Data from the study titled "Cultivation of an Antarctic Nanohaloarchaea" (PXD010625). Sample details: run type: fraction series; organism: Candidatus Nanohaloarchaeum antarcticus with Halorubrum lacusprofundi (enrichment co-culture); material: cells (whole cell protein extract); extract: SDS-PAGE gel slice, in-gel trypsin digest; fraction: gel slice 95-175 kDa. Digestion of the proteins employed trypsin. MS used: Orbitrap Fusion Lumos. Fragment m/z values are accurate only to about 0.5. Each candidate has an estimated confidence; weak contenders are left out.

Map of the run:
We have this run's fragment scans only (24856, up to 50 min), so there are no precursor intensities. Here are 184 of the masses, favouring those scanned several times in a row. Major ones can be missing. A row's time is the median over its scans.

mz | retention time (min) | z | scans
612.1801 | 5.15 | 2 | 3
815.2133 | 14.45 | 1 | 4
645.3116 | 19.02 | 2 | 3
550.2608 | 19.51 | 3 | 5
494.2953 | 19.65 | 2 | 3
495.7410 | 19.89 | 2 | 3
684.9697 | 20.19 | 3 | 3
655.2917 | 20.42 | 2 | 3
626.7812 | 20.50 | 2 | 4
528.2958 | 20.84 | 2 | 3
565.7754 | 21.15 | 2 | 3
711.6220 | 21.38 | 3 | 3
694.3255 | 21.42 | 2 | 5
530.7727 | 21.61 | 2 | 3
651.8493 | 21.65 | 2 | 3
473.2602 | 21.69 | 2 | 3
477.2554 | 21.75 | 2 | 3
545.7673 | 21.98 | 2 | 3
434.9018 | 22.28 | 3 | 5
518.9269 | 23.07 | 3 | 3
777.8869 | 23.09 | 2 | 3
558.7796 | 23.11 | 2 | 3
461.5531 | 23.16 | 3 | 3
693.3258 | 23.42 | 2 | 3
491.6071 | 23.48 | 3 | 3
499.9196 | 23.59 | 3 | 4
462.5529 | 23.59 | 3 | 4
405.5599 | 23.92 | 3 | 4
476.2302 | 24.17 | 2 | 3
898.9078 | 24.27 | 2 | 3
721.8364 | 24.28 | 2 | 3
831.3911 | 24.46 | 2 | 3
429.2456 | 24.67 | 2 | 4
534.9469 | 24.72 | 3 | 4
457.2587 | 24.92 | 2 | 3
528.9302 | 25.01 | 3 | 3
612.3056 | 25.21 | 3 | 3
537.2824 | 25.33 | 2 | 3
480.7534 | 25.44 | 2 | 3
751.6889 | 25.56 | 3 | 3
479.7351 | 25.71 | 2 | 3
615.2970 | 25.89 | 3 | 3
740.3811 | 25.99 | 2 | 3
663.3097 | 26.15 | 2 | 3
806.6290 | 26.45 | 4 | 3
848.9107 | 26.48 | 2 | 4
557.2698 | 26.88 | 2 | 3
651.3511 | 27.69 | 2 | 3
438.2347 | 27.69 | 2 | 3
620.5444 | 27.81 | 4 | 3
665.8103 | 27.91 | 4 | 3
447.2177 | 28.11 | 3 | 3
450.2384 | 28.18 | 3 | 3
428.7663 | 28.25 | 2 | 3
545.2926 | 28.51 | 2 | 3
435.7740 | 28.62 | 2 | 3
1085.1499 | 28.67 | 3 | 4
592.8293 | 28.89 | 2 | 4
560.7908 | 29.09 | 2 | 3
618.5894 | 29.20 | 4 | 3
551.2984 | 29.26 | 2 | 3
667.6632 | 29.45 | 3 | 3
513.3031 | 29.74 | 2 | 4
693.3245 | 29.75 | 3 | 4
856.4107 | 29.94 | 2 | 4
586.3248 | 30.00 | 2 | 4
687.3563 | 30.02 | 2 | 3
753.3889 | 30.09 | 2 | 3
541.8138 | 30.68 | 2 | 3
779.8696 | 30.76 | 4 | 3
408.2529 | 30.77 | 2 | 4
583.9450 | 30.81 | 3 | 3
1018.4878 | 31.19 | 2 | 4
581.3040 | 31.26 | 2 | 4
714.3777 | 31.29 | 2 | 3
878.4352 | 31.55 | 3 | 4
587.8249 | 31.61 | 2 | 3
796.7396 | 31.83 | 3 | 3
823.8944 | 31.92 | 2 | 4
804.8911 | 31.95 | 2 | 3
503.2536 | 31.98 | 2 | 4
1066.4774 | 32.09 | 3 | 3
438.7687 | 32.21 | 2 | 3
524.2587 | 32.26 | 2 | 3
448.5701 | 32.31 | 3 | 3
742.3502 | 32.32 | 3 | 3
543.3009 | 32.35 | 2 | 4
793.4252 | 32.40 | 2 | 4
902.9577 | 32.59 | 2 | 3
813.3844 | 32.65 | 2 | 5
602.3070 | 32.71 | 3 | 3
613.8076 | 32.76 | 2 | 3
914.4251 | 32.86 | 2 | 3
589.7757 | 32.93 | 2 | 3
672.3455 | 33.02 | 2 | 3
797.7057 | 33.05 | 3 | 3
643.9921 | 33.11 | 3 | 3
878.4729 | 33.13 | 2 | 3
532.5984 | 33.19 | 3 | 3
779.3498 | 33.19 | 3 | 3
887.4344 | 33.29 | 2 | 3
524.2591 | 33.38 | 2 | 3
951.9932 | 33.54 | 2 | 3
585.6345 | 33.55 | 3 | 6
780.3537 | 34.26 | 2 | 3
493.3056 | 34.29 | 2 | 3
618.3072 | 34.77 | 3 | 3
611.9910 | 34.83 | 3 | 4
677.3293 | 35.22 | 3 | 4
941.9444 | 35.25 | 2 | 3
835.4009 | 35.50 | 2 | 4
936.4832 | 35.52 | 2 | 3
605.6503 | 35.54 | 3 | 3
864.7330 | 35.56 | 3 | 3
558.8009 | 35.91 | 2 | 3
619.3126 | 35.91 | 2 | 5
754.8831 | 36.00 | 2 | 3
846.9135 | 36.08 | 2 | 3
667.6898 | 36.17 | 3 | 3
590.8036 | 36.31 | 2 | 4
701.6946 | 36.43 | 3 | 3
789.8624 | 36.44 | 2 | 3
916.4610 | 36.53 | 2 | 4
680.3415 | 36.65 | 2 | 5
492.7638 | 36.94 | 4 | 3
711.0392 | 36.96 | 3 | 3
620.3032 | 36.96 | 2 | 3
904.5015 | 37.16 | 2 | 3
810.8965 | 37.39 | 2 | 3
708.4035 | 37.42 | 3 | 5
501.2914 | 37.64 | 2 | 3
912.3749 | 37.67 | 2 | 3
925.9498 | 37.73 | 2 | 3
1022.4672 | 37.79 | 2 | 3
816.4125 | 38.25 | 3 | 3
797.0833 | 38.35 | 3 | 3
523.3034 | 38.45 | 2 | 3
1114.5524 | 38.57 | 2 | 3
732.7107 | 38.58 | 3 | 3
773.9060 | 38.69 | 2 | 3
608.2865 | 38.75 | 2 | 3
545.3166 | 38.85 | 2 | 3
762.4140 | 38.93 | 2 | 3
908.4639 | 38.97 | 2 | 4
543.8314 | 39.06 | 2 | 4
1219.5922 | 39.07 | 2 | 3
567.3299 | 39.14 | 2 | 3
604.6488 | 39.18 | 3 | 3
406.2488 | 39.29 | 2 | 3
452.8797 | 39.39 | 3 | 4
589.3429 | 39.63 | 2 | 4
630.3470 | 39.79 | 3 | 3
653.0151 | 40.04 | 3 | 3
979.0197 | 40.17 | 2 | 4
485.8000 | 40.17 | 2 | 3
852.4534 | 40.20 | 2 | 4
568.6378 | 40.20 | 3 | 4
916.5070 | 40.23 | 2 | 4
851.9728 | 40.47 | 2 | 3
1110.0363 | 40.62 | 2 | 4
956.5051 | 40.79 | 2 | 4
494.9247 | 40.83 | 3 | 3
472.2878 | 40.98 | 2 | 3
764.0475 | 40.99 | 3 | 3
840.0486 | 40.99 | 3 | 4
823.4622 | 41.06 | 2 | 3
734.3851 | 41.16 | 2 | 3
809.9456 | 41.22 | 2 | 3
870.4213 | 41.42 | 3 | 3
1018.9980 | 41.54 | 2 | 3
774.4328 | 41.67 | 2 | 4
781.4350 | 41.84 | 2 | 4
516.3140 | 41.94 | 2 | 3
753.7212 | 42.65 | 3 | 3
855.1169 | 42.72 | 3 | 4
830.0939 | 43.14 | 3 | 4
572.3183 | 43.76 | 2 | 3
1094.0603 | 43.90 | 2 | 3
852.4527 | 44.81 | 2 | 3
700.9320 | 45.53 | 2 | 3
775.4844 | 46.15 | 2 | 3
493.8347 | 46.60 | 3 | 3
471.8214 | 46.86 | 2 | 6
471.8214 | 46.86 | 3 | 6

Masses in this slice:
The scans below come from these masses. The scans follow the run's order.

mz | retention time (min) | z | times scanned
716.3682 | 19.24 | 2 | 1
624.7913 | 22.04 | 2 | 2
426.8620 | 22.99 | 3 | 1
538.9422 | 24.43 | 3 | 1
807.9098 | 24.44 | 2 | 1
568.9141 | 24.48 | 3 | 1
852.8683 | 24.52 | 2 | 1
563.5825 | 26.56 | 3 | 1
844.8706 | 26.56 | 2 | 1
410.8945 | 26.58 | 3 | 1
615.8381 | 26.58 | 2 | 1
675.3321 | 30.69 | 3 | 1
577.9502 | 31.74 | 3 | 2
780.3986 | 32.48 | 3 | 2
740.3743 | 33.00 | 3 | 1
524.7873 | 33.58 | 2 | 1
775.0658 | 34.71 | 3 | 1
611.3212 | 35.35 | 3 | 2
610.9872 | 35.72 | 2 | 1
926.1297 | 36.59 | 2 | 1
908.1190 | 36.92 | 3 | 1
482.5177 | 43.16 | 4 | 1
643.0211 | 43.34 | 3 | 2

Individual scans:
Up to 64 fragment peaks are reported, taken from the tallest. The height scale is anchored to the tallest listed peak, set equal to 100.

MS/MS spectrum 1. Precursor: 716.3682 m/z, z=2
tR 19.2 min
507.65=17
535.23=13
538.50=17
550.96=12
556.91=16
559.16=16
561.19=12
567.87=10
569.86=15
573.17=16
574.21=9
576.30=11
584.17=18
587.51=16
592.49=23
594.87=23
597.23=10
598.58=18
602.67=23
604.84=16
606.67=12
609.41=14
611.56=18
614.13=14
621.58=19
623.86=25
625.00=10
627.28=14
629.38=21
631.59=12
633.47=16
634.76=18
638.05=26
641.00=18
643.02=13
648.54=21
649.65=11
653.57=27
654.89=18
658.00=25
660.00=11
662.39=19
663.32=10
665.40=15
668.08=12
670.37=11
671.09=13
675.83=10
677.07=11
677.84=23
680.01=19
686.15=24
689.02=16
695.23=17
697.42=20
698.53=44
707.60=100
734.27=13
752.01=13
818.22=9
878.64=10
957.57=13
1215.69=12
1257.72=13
Peak annotations: none
Putative peptide: not identified

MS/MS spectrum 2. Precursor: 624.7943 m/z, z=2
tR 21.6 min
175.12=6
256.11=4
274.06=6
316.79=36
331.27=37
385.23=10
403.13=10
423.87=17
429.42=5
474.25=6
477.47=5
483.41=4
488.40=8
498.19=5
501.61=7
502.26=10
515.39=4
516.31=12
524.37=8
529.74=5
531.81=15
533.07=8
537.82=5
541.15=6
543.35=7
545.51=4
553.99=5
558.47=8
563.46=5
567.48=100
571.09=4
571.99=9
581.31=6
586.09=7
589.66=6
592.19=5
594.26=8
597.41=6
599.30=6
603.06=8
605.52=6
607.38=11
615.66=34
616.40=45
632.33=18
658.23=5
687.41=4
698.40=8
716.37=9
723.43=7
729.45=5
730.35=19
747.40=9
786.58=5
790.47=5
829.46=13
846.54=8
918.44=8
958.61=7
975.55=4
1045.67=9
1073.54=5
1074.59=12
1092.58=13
Peak annotations: 567.48 (y10++), 331.27 (y2), 316.79 (y5++), 615.66 (parent-H2O++), 730.35 (y6-NH3), 632.33 (y5), 423.87 (y7++), 531.81 (y9++), 829.46 (y7-NH3), 1074.59 (b10), 516.31 (y4-NH3), 502.26 (b5), 385.23 (b4-H2O), 403.13 (b4), 747.40 (y6), 716.37 (b7), 918.44 (b9), 846.54 (y7), 698.40 (b7-H2O), 488.40 (y8++), 175.12 (y1), 599.30 (b6-H2O), 274.06 (b3), 474.25 (a5), 729.45 (y6-H2O), 256.11 (b3-H2O), 515.39 (y4-H2O), 975.55 (y8)
Putative peptide: DASEVDVSDRR, probability 0.99

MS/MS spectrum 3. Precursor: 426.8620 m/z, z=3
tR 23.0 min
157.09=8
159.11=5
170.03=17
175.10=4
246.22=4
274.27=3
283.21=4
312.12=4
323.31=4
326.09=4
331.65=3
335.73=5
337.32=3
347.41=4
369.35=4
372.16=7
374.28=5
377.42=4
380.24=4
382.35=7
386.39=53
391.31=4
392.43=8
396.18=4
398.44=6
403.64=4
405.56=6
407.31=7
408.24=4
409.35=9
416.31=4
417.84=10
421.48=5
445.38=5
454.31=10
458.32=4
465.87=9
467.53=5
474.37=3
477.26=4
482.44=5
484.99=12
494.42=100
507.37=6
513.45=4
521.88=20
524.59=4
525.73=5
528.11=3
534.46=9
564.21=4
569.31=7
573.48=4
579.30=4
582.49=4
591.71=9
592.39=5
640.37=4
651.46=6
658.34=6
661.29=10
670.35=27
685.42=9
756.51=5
Peak annotations: none
Putative peptide: unidentified

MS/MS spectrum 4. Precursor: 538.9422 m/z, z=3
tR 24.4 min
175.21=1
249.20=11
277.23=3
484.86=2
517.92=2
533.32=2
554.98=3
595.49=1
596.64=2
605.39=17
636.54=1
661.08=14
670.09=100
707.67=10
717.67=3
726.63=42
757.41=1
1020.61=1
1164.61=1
Peak annotations: 670.09 (y10++), 726.63 (y11++), 605.39 (y9++), 661.08 (y10-H2O++), 249.20 (a2), 707.67 (y5-NH3), 554.98 (y8++), 717.67 (y11-H2O++), 277.23 (b2), 533.32 (parent-H2O+++), 595.49 (y4), 1020.61 (b8), 175.21 (y1)
Putative peptide: YLETVREEYKER, probability 0.99

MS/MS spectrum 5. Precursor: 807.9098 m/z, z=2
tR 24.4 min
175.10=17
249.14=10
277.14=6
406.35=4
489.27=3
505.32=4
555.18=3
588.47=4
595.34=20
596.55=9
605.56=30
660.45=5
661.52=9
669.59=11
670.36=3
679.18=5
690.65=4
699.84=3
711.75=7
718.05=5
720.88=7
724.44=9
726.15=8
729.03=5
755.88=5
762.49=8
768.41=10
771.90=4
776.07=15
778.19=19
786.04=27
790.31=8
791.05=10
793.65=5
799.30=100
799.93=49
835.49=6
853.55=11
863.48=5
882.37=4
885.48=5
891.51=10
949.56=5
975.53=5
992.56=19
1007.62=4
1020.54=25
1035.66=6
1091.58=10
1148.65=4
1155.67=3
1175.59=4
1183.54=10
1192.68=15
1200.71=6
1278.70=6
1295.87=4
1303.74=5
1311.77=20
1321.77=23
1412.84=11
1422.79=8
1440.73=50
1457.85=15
The same neutral mass as scan 4, at another charge and at about the same time. Recurring here: scan 4's b2, b8, y1, y4 and y9++.
Peak annotations: 799.30 (parent-H2O++), 1440.73 (b11), 605.56 (y9++), 1020.54 (b8), 1321.77 (y10-NH3), 595.34 (y4), 1311.77 (b10), 992.56 (y7-NH3 or a8), 175.10 (y1), 1192.68 (y9-NH3), 853.55 (y6), 1183.54 (b9), 1091.58 (y8-NH3), 891.51 (b7), 249.14 (a2), 724.44 (y5), 762.49 (b6), 1422.79 (b11-H2O), 720.88 (b11++), 277.14 (b2), 835.49 (y6-H2O), 863.48 (a7), 505.32 (y7++), 406.35 (b3), 588.47 (b5-H2O), 489.27 (b4-H2O), 1155.67 (a9)
Putative peptide: YLETVREEYKER, probability 0.99

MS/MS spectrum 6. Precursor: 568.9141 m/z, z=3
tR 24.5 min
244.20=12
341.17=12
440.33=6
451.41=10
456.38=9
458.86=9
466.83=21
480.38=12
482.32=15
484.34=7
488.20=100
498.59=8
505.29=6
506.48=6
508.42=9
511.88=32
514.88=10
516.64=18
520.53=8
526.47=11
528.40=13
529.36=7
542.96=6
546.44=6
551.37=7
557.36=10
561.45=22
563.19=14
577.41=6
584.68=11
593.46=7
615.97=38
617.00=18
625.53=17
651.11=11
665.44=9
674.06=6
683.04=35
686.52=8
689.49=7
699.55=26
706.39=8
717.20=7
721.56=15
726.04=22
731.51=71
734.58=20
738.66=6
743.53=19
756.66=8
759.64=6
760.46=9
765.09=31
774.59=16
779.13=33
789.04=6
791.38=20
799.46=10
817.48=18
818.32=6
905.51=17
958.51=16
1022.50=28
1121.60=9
Peak annotations: 488.20 (y12+++), 731.51 (y12++), 683.04 (y11++), 511.88 (y8++), 1022.50 (y8), 561.45 (y9++ or b11-H2O++), 817.48 (y14++), 625.53 (y10++), 563.19 (parent-H2O+++), 341.17 (b4), 244.20 (b3), 526.47 (y13+++), 451.41 (y3), 1121.60 (y9), 789.04 (y13++)
Putative peptide: AGDPDQVGM(ox)DHDIYR, probability 0.99

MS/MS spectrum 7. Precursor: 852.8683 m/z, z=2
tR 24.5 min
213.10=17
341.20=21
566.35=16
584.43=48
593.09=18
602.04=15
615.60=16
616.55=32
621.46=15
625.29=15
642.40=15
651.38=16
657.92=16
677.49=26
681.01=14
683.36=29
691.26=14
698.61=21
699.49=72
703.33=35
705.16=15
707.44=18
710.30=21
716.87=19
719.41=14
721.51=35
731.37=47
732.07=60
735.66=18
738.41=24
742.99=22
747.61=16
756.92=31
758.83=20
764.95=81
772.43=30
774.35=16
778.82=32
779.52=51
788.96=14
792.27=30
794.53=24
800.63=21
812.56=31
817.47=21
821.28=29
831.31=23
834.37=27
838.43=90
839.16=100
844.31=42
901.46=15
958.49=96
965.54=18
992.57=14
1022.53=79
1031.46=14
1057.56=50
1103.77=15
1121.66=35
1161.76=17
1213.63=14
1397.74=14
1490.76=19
Same neutral mass as scan 6, at another charge and at about the same time. Shared peaks include that scan's b4, y8, y9, y10++, y12++, y13++ and y14++.
Peak annotations: 1022.53 (y8), 584.43 (b6), 731.37 (y12++), 844.31 (parent-H2O++), 703.33 (y5), 1121.66 (y9), 683.36 (b7), 341.20 (b4), 817.47 (y14++), 965.54 (y7), 566.35 (y4 or b6-H2O), 625.29 (y10++), 788.96 (y13++)
Putative peptide: AGDPDQVGM(ox)DHDIYR, probability 0.98

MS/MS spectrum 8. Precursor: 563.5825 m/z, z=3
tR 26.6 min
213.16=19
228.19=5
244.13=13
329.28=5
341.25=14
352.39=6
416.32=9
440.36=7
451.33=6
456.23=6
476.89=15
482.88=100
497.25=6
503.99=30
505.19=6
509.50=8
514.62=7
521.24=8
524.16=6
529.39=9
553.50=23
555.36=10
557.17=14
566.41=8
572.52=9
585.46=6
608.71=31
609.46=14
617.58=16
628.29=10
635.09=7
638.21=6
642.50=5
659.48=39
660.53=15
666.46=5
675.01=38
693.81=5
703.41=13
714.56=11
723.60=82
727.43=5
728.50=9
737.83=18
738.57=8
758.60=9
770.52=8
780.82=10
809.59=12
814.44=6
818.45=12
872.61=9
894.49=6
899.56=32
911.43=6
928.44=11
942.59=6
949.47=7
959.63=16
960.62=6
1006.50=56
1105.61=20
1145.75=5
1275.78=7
Relative to scan 6, this peptide measures about 15.99 Da lighter. Recurring here: that scan's b3, b4 and y3. Moved by the same mass, divided by the ion's charge: that scan's y8 to 1006.50, y8++ to 503.99, y9 to 1105.61, y10++ to 617.58, y11++ to 675.01.
Peak annotations: 482.88 (y12+++), 723.60 (y12++), 1006.50 (y8), 675.01 (y11++), 503.99 (y8++), 553.50 (y9++ or b11-H2O++), 1105.61 (y9), 617.58 (y10++), 341.25 (b4), 703.41 (y5), 244.13 (b3), 809.59 (y14++), 818.45 (y6), 714.56 (y12-H2O++), 780.82 (y13++), 566.41 (y4), 949.47 (y7), 451.33 (y3), 352.39 (y5++), 456.23 (b5)
Putative peptide: AGDPDQVGMDHDIYR, probability 0.99

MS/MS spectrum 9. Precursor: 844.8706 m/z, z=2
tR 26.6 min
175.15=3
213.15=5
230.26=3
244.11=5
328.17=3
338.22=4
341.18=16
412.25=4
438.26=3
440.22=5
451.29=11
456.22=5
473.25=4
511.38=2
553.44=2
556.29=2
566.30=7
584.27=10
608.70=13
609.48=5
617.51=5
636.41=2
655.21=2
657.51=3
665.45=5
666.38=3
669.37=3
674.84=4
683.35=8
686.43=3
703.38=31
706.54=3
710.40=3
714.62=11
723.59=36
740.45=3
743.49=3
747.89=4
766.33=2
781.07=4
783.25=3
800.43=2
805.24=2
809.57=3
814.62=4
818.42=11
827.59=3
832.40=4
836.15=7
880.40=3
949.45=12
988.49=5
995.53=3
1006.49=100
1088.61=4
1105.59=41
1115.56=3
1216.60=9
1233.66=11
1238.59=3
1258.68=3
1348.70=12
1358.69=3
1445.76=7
The same neutral mass as scan 8, in a different charge state and at about the same time. Shared peaks include scan 8's y7, y8, y9, y10++, y11++, y12++, y13++ and y14++.
Peak annotations: 1006.49 (y8), 1105.59 (y9), 723.59 (y12++), 703.38 (y5), 341.18 (b4), 1348.70 (y11), 949.45 (y7), 714.62 (y12-H2O++), 818.42 (y6), 1233.66 (y10), 451.29 (y3), 584.27 (b6), 1216.60 (y10-NH3), 683.35 (b7), 1445.76 (y12), 988.49 (y8-H2O), 617.51 (y10++), 456.22 (b5), 244.11 (b3), 665.45 (b7-H2O), 781.07 (y13++), 674.84 (y11++), 338.22 (y2), 1088.61 (y9-NH3), 809.57 (y14++), 1238.59 (b12), 740.45 (b8), 438.26 (b5-H2O), 175.15 (y1), 686.43 (y5-NH3), 556.29 (a6)
Putative peptide: AGDPDQVGMDHDIYR, probability 0.99

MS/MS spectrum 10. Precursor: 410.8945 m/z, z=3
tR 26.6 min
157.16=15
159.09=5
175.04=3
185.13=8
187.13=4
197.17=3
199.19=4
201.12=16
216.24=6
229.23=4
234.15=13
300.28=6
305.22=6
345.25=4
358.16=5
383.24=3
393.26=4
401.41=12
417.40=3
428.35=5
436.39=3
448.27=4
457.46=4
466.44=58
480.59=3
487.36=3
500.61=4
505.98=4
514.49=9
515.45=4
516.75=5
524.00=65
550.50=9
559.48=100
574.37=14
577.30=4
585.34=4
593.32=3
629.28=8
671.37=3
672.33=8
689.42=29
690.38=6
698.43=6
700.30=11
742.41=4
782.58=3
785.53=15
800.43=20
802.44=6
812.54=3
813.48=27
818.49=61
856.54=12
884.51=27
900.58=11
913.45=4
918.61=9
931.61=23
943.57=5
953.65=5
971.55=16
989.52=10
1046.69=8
Peak annotations: 559.48 (y10++), 524.00 (y9++), 818.49 (y7), 466.44 (y8++), 689.42 (y6), 813.48 (b7), 931.61 (y8), 800.43 (y7-H2O), 157.16 (a2), 574.37 (y5), 234.15 (y2), 550.50 (y10-H2O++), 1046.69 (y9), 185.13 (b2), 305.22 (y3), 690.38 (y6 13C), 300.28 (b3), 216.24 (y2-H2O), 345.25 (y6++)
Putative peptide: IADLEDRIASK, probability 0.99

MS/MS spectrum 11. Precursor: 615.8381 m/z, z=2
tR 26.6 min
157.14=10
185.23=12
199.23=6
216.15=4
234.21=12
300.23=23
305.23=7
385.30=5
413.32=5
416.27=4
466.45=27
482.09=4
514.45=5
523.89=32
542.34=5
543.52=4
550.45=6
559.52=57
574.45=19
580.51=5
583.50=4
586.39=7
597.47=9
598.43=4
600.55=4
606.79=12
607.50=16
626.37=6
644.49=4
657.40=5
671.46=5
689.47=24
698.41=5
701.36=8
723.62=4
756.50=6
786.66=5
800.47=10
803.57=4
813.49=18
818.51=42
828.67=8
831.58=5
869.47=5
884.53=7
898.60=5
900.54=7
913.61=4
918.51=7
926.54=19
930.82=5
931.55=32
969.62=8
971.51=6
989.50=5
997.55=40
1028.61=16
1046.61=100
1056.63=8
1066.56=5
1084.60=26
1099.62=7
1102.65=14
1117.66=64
Same neutral mass as scan 10, at another charge and at about the same time. Recurring here: scan 10's y5, y6, y7, y8, y8++, y9, y9++ and y10++.
Peak annotations: 1046.61 (y9), 1117.66 (y10), 559.52 (y10++), 818.51 (y7), 997.55 (b9), 931.55 (y8), 523.89 (y9++), 466.45 (y8++), 1084.60 (b10), 689.47 (y6), 300.23 (b3), 926.54 (b8), 574.45 (y5), 813.49 (b7), 1028.61 (y9-H2O), 185.23 (b2), 234.21 (y2), 606.79 (parent-H2O++), 157.14 (a2), 800.47 (y7-H2O), 1056.63 (a10), 969.62 (a9), 1099.62 (y10-H2O), 305.23 (y3), 385.30 (a4), 1066.56 (b10-H2O), 542.34 (b5), 514.45 (a5), 671.46 (y6-H2O), 657.40 (b6), 413.32 (b4), 898.60 (a8), 913.61 (y8-H2O), 216.15 (y2-H2O)
Putative peptide: IADLEDRIASK, probability 0.99

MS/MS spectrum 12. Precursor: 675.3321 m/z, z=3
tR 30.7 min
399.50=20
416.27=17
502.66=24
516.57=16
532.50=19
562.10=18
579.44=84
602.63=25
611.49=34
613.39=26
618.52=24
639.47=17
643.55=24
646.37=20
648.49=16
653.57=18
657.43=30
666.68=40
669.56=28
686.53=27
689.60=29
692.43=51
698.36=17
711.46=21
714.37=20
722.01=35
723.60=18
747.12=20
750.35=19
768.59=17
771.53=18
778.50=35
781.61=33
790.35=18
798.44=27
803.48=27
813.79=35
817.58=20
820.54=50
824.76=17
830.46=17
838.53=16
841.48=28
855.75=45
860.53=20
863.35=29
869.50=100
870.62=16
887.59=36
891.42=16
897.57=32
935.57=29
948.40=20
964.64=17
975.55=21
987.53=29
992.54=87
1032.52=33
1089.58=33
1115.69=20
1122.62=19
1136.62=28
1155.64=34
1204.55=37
Peak annotations: 869.50 (b8), 992.54 (y8), 579.44 (y4), 692.43 (y5), 820.54 (y6), 666.68 (b12++), 1204.55 (b11), 1155.64 (y9), 1032.52 (b9), 1089.58 (b10), 657.43 (y11++), 935.57 (y7), 669.56 (parent-H2O+++), 798.44 (b7), 803.48 (y6-NH3), 975.55 (y8-NH3), 711.46 (b6), 714.37 (b13-H2O++), 723.60 (b13++), 416.27 (y3), 870.62 (b8 13C)
Putative peptide: PENRDVSAYGDQLYQLR, probability 0.99

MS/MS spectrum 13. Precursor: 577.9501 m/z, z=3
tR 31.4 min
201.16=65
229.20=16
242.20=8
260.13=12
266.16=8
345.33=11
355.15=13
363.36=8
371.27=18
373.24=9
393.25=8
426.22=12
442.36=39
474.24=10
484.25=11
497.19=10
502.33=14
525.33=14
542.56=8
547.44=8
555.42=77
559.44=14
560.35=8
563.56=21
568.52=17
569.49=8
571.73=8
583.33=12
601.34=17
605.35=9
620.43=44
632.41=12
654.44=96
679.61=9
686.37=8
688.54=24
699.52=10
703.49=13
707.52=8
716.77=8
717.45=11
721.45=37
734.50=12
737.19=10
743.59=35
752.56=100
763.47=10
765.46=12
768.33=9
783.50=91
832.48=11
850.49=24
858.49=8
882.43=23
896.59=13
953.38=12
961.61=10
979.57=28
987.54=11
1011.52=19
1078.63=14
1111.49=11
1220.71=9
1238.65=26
Peak annotations: 752.56 (y14++), 654.44 (b6), 201.16 (a2), 620.43 (y6), 721.45 (y7), 743.59 (y14-H2O++ or b14++), 979.57 (y9), 1238.65 (y11), 850.49 (y8), 688.54 (y12++), 882.43 (b8), 1011.52 (b9), 229.20 (b2), 1078.63 (y10), 703.49 (y7-H2O), 832.48 (y8-H2O), 393.25 (y3), 716.77 (y13++)
Putative peptide: DIAGHC(cam)VEETGGLFVK, probability 0.99

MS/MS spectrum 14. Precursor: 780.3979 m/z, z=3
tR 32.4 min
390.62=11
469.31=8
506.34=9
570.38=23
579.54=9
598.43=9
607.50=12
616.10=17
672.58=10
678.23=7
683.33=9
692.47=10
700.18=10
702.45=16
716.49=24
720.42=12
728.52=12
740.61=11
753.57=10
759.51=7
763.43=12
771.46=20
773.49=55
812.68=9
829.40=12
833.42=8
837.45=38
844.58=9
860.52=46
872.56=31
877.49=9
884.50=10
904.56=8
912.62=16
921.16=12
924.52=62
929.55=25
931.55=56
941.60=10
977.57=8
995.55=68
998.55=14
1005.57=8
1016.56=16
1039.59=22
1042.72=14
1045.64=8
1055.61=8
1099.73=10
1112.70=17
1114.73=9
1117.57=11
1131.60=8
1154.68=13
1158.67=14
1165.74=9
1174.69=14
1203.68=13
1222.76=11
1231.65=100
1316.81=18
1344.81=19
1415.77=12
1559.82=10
Peak annotations: 1231.65 (b13), 995.55 (y9), 924.52 (y8), 773.49 (b7), 837.45 (y7), 872.56 (b8), 929.55 (b9), 570.38 (y4), 771.46 (b17-H2O++), 1344.81 (b14), 912.62 (b9-NH3), 702.45 (b6), 1016.56 (b10), 998.55 (b10-H2O), 1174.69 (b12), 763.43 (y6-NH3), 829.40 (b18++), 1415.77 (b15), 607.50 (b13-H2O++), 1117.57 (b11), 1222.76 (y12), 1559.82 (b17), 683.33 (y5), 1165.74 (y11), 844.58 (a8), 977.57 (y9-H2O), 469.31 (y3)
Putative peptide: LRPYGDAVGSTGGIASGPITFM(ox)R, probability 0.99

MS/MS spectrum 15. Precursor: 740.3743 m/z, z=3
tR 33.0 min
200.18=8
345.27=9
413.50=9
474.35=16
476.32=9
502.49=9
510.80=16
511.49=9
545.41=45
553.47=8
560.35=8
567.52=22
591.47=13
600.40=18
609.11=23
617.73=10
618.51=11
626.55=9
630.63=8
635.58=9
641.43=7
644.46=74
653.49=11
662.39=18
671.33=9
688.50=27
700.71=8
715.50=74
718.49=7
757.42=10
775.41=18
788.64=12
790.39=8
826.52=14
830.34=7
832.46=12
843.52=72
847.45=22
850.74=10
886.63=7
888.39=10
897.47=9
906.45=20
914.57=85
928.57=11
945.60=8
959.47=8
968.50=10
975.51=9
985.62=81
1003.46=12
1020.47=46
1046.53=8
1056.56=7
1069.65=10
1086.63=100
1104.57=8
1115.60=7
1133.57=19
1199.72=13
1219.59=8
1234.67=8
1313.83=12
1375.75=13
Peak annotations: 1086.63 (y11), 914.57 (y9), 985.62 (y10), 715.50 (y7), 644.46 (y6), 1020.47 (b10), 545.41 (y5), 688.50 (b7), 567.52 (b11++), 906.45 (b9), 1133.57 (b11), 600.40 (y12++), 775.41 (b8), 474.35 (y4), 591.47 (y12-H2O++), 1199.72 (y12), 1003.46 (b10-NH3), 788.64 (b16++), 1313.83 (y13), 653.49 (b13++), 888.39 (b9-H2O), 1069.65 (y11-NH3), 617.73 (b12++), 757.42 (b8-H2O), 345.27 (y3), 671.33 (b7-NH3), 511.49 (y15+++), 560.35 (b6), 1234.67 (b12), 830.34 (y16++), 1115.60 (b11-H2O)
Putative peptide: TSGQDAQSMNITAGK(me)AVAEAVR, probability 0.80; else none of these, probability 0.20

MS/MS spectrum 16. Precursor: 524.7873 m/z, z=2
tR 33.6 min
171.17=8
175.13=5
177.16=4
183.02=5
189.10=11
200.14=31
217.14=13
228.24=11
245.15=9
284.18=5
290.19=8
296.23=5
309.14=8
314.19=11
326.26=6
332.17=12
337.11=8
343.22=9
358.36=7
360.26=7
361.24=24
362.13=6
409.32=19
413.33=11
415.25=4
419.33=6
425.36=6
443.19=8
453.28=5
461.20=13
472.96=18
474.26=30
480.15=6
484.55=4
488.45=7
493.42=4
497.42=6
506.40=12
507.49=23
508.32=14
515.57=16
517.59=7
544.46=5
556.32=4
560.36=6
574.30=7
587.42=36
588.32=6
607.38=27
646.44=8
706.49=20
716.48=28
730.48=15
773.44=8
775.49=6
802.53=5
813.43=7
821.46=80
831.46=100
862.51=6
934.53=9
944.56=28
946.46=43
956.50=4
Peak annotations: 821.46 (y7), 200.14 (a2), 607.38 (y5), 706.49 (y6), 409.32 (y3), 508.32 (y4), 228.24 (b2), 934.53 (y8), 245.15 (y2-NH3), 343.22 (b3), 326.26 (b3-NH3)
Putative peptide: NLDVVVFDK, probability 0.95

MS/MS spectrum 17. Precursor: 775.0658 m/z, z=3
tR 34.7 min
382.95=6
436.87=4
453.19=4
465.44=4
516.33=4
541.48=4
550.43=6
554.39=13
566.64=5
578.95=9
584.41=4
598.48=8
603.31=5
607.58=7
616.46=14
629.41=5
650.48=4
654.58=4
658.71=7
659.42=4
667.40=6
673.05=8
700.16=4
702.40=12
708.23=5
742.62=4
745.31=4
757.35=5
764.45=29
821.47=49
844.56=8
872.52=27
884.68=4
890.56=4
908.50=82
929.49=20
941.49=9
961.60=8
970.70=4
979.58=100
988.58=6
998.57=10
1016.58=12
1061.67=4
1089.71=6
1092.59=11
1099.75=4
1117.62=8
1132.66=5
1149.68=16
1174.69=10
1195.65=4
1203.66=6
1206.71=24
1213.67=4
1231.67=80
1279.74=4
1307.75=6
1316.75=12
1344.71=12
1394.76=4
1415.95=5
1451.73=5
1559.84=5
Relative to scan 14, the neutral mass is about 16.00 Da lighter. The peaks in common include scan 14's b8, b9, b10, b11, b12, b13, b14 and b17. Shifted by that mass: scan 14's y3 to 453.19, y4 to 554.39, y5 to 667.40, y7 to 821.47, y8 to 908.50.
Peak annotations: 979.58 (y9), 908.50 (y8), 1231.67 (b13), 821.47 (y7), 764.45 (y6), 872.52 (b8), 1206.71 (y12), 929.49 (b9), 1149.68 (y11), 616.46 (b13++), 554.39 (y4), 1344.71 (b14), 1016.58 (b10), 702.40 (b6), 1316.75 (a14), 1092.59 (y10), 1174.69 (b12), 998.57 (b10-H2O), 578.95 (b12-H2O++), 961.60 (y9-H2O), 1117.62 (b11), 673.05 (b14++), 844.56 (a8), 550.43 (b11-H2O++), 382.95 (y6++), 667.40 (y5), 988.58 (a10), 1307.75 (y13), 1559.84 (b17), 1451.73 (y15), 1132.66 (y11-NH3), 453.19 (y3), 1213.67 (b13-H2O), 650.48 (y5-NH3), 890.56 (y8-H2O), 1394.76 (y14), 436.87 (b8++), 654.58 (y13++), 465.44 (b9++)
Putative peptide: LRPYGDAVGSTGGIASGPITFMR, probability 0.98

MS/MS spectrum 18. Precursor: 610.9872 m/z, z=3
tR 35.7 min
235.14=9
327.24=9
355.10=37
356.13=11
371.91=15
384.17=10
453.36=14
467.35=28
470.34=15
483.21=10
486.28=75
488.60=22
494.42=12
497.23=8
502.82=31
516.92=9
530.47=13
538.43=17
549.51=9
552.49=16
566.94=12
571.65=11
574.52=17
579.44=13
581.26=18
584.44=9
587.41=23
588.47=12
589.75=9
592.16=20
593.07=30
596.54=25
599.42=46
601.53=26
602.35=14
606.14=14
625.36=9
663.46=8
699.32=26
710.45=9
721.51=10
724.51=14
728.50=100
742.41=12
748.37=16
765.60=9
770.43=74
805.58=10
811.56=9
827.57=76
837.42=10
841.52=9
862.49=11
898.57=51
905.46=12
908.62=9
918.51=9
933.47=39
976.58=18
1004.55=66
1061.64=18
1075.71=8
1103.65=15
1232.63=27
Peak annotations: 728.50 (y6), 827.57 (y7), 486.28 (y4), 770.43 (b7), 1004.55 (b9), 898.57 (y8), 599.42 (y5), 933.47 (b8), 502.82 (b9++), 467.35 (b8++), 1232.63 (b11), 699.32 (b6), 1061.64 (y9), 552.49 (b10++), 1103.65 (b10), 566.94 (y10++), 742.41 (a7), 710.45 (y6-H2O)
Putative peptide: SRDPGWAYAVEIPTIR, probability 0.99

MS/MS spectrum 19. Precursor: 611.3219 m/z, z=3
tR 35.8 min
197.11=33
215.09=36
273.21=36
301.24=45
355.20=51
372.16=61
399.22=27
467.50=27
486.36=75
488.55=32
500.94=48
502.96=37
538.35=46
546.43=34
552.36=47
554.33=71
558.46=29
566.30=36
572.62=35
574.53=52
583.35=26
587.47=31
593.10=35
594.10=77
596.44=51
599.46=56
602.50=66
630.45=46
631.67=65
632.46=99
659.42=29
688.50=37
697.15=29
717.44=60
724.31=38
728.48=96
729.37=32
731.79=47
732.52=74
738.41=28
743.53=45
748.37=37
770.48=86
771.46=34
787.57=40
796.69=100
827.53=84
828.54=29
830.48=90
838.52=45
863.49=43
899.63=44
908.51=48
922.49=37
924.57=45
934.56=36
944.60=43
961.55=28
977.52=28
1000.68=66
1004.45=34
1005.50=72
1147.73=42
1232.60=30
Peak annotations: 728.48 (y6), 770.48 (b7), 827.53 (y7), 486.36 (y4), 599.46 (y5), 552.36 (b10++), 688.50 (y12++), 502.96 (b9++), 1004.45 (b9), 771.46 (b7 13C), 729.37 (y6 13C), 1232.60 (b11), 828.54 (y7 13C), 467.50 (b8++)
Putative peptide: SRDPGWAYAVEIPTIR picked at isotope +1, probability 0.99

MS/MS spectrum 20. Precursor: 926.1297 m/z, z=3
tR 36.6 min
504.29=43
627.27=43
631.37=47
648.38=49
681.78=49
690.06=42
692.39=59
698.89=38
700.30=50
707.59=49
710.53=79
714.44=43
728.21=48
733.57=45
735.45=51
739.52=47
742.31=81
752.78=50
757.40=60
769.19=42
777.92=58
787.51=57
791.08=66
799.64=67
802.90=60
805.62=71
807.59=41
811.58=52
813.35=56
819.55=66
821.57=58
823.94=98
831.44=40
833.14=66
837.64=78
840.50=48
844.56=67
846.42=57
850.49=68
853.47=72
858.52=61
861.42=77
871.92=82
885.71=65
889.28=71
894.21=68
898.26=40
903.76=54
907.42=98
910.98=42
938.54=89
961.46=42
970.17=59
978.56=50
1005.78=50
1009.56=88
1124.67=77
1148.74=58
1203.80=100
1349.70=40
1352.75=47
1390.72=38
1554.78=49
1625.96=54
Peak annotations: 1203.80 (y23++), 938.54 (y8), 1009.56 (y9), 742.31 (y6), 837.64 (b9), 1124.67 (y10), 970.17 (y18++), 777.92 (y14++), 813.35 (y15++), 1625.96 (y15), 1005.78 (y19++), 1554.78 (y14), 1352.75 (y12), 504.29 (y4)
Putative peptide: IAANPTVVAALEASDDLDAPVTHEEAR picked at isotope +1, probability 0.85; else none of these, probability 0.15

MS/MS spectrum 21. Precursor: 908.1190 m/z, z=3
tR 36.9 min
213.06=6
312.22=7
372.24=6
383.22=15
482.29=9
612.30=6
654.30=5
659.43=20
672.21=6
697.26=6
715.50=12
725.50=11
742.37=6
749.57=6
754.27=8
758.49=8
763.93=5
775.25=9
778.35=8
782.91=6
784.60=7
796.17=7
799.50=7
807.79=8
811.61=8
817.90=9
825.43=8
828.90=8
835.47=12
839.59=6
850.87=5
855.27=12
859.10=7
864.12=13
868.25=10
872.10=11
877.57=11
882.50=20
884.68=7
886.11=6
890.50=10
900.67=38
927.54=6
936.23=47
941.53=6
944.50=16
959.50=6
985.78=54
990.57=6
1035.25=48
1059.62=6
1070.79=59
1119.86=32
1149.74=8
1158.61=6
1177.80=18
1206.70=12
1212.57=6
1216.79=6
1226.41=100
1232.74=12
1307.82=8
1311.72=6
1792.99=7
Peak annotations: 1226.41 (y24++), 1070.79 (y21++), 985.78 (y19++), 1035.25 (y20++), 936.23 (y18++), 900.67 (y17++), 1119.86 (y22++), 659.43 (y6), 1177.80 (y23++), 944.50 (y9), 835.47 (b9-NH3), 715.50 (y13++), 725.50 (b15++), 872.10 (y16++), 817.90 (y24+++), 1158.61 (y11), 782.91 (b16++), 763.93 (y14-H2O++), 654.30 (b7), 850.87 (y25+++)
Putative peptide: DGVPDVAVVAGPTDRDVDAVDLGGWAR, probability 0.99

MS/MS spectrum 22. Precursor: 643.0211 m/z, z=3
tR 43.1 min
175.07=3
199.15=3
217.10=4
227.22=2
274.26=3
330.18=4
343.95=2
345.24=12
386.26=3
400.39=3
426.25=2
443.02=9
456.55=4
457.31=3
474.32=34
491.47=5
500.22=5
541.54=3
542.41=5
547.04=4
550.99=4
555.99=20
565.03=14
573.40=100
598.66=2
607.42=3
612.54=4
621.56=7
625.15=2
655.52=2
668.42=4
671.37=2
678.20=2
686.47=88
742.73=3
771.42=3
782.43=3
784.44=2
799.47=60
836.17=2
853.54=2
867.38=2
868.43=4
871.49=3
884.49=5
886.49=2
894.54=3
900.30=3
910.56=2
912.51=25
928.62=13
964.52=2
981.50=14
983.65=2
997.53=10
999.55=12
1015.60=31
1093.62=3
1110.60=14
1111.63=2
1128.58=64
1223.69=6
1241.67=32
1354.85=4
Peak annotations: none
Putative peptide: none found

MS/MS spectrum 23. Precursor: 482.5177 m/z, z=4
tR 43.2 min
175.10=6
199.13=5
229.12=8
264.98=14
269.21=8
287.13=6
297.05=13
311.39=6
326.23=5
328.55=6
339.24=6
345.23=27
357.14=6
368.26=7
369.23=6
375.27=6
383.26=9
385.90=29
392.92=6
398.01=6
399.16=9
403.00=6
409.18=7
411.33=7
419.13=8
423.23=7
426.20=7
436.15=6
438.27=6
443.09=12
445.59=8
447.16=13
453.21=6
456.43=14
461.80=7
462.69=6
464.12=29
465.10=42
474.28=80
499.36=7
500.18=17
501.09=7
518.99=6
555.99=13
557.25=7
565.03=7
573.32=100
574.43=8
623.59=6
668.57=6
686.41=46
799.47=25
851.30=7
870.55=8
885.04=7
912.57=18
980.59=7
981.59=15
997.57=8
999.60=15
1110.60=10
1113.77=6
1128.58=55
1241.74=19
Peak annotations: none
Putative peptide: no confident match

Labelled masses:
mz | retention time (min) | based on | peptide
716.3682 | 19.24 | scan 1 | unknown
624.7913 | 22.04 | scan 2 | DASEVDVSDRR
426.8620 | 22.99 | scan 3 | unknown
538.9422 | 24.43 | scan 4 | YLETVREEYKER
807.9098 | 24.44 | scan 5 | YLETVREEYKER
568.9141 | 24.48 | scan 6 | AGDPDQVGM(ox)DHDIYR
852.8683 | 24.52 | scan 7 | AGDPDQVGM(ox)DHDIYR
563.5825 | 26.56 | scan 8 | AGDPDQVGMDHDIYR
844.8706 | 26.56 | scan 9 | AGDPDQVGMDHDIYR
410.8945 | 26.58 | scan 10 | IADLEDRIASK
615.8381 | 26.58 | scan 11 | IADLEDRIASK
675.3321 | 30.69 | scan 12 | PENRDVSAYGDQLYQLR
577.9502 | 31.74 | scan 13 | DIAGHC(cam)VEETGGLFVK
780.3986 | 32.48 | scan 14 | LRPYGDAVGSTGGIASGPITFM(ox)R
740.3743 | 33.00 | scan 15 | TSGQDAQSMNITAGK(me)AVAEAVR (uncertain)
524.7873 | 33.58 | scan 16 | NLDVVVFDK
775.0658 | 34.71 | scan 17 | LRPYGDAVGSTGGIASGPITFMR
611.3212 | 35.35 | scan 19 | SRDPGWAYAVEIPTIR picked at isotope +1
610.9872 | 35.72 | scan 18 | SRDPGWAYAVEIPTIR
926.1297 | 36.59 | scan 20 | IAANPTVVAALEASDDLDAPVTHEEAR picked at isotope +1
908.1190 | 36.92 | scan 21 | DGVPDVAVVAGPTDRDVDAVDLGGWAR
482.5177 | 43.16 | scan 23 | unknown
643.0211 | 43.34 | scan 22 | unknown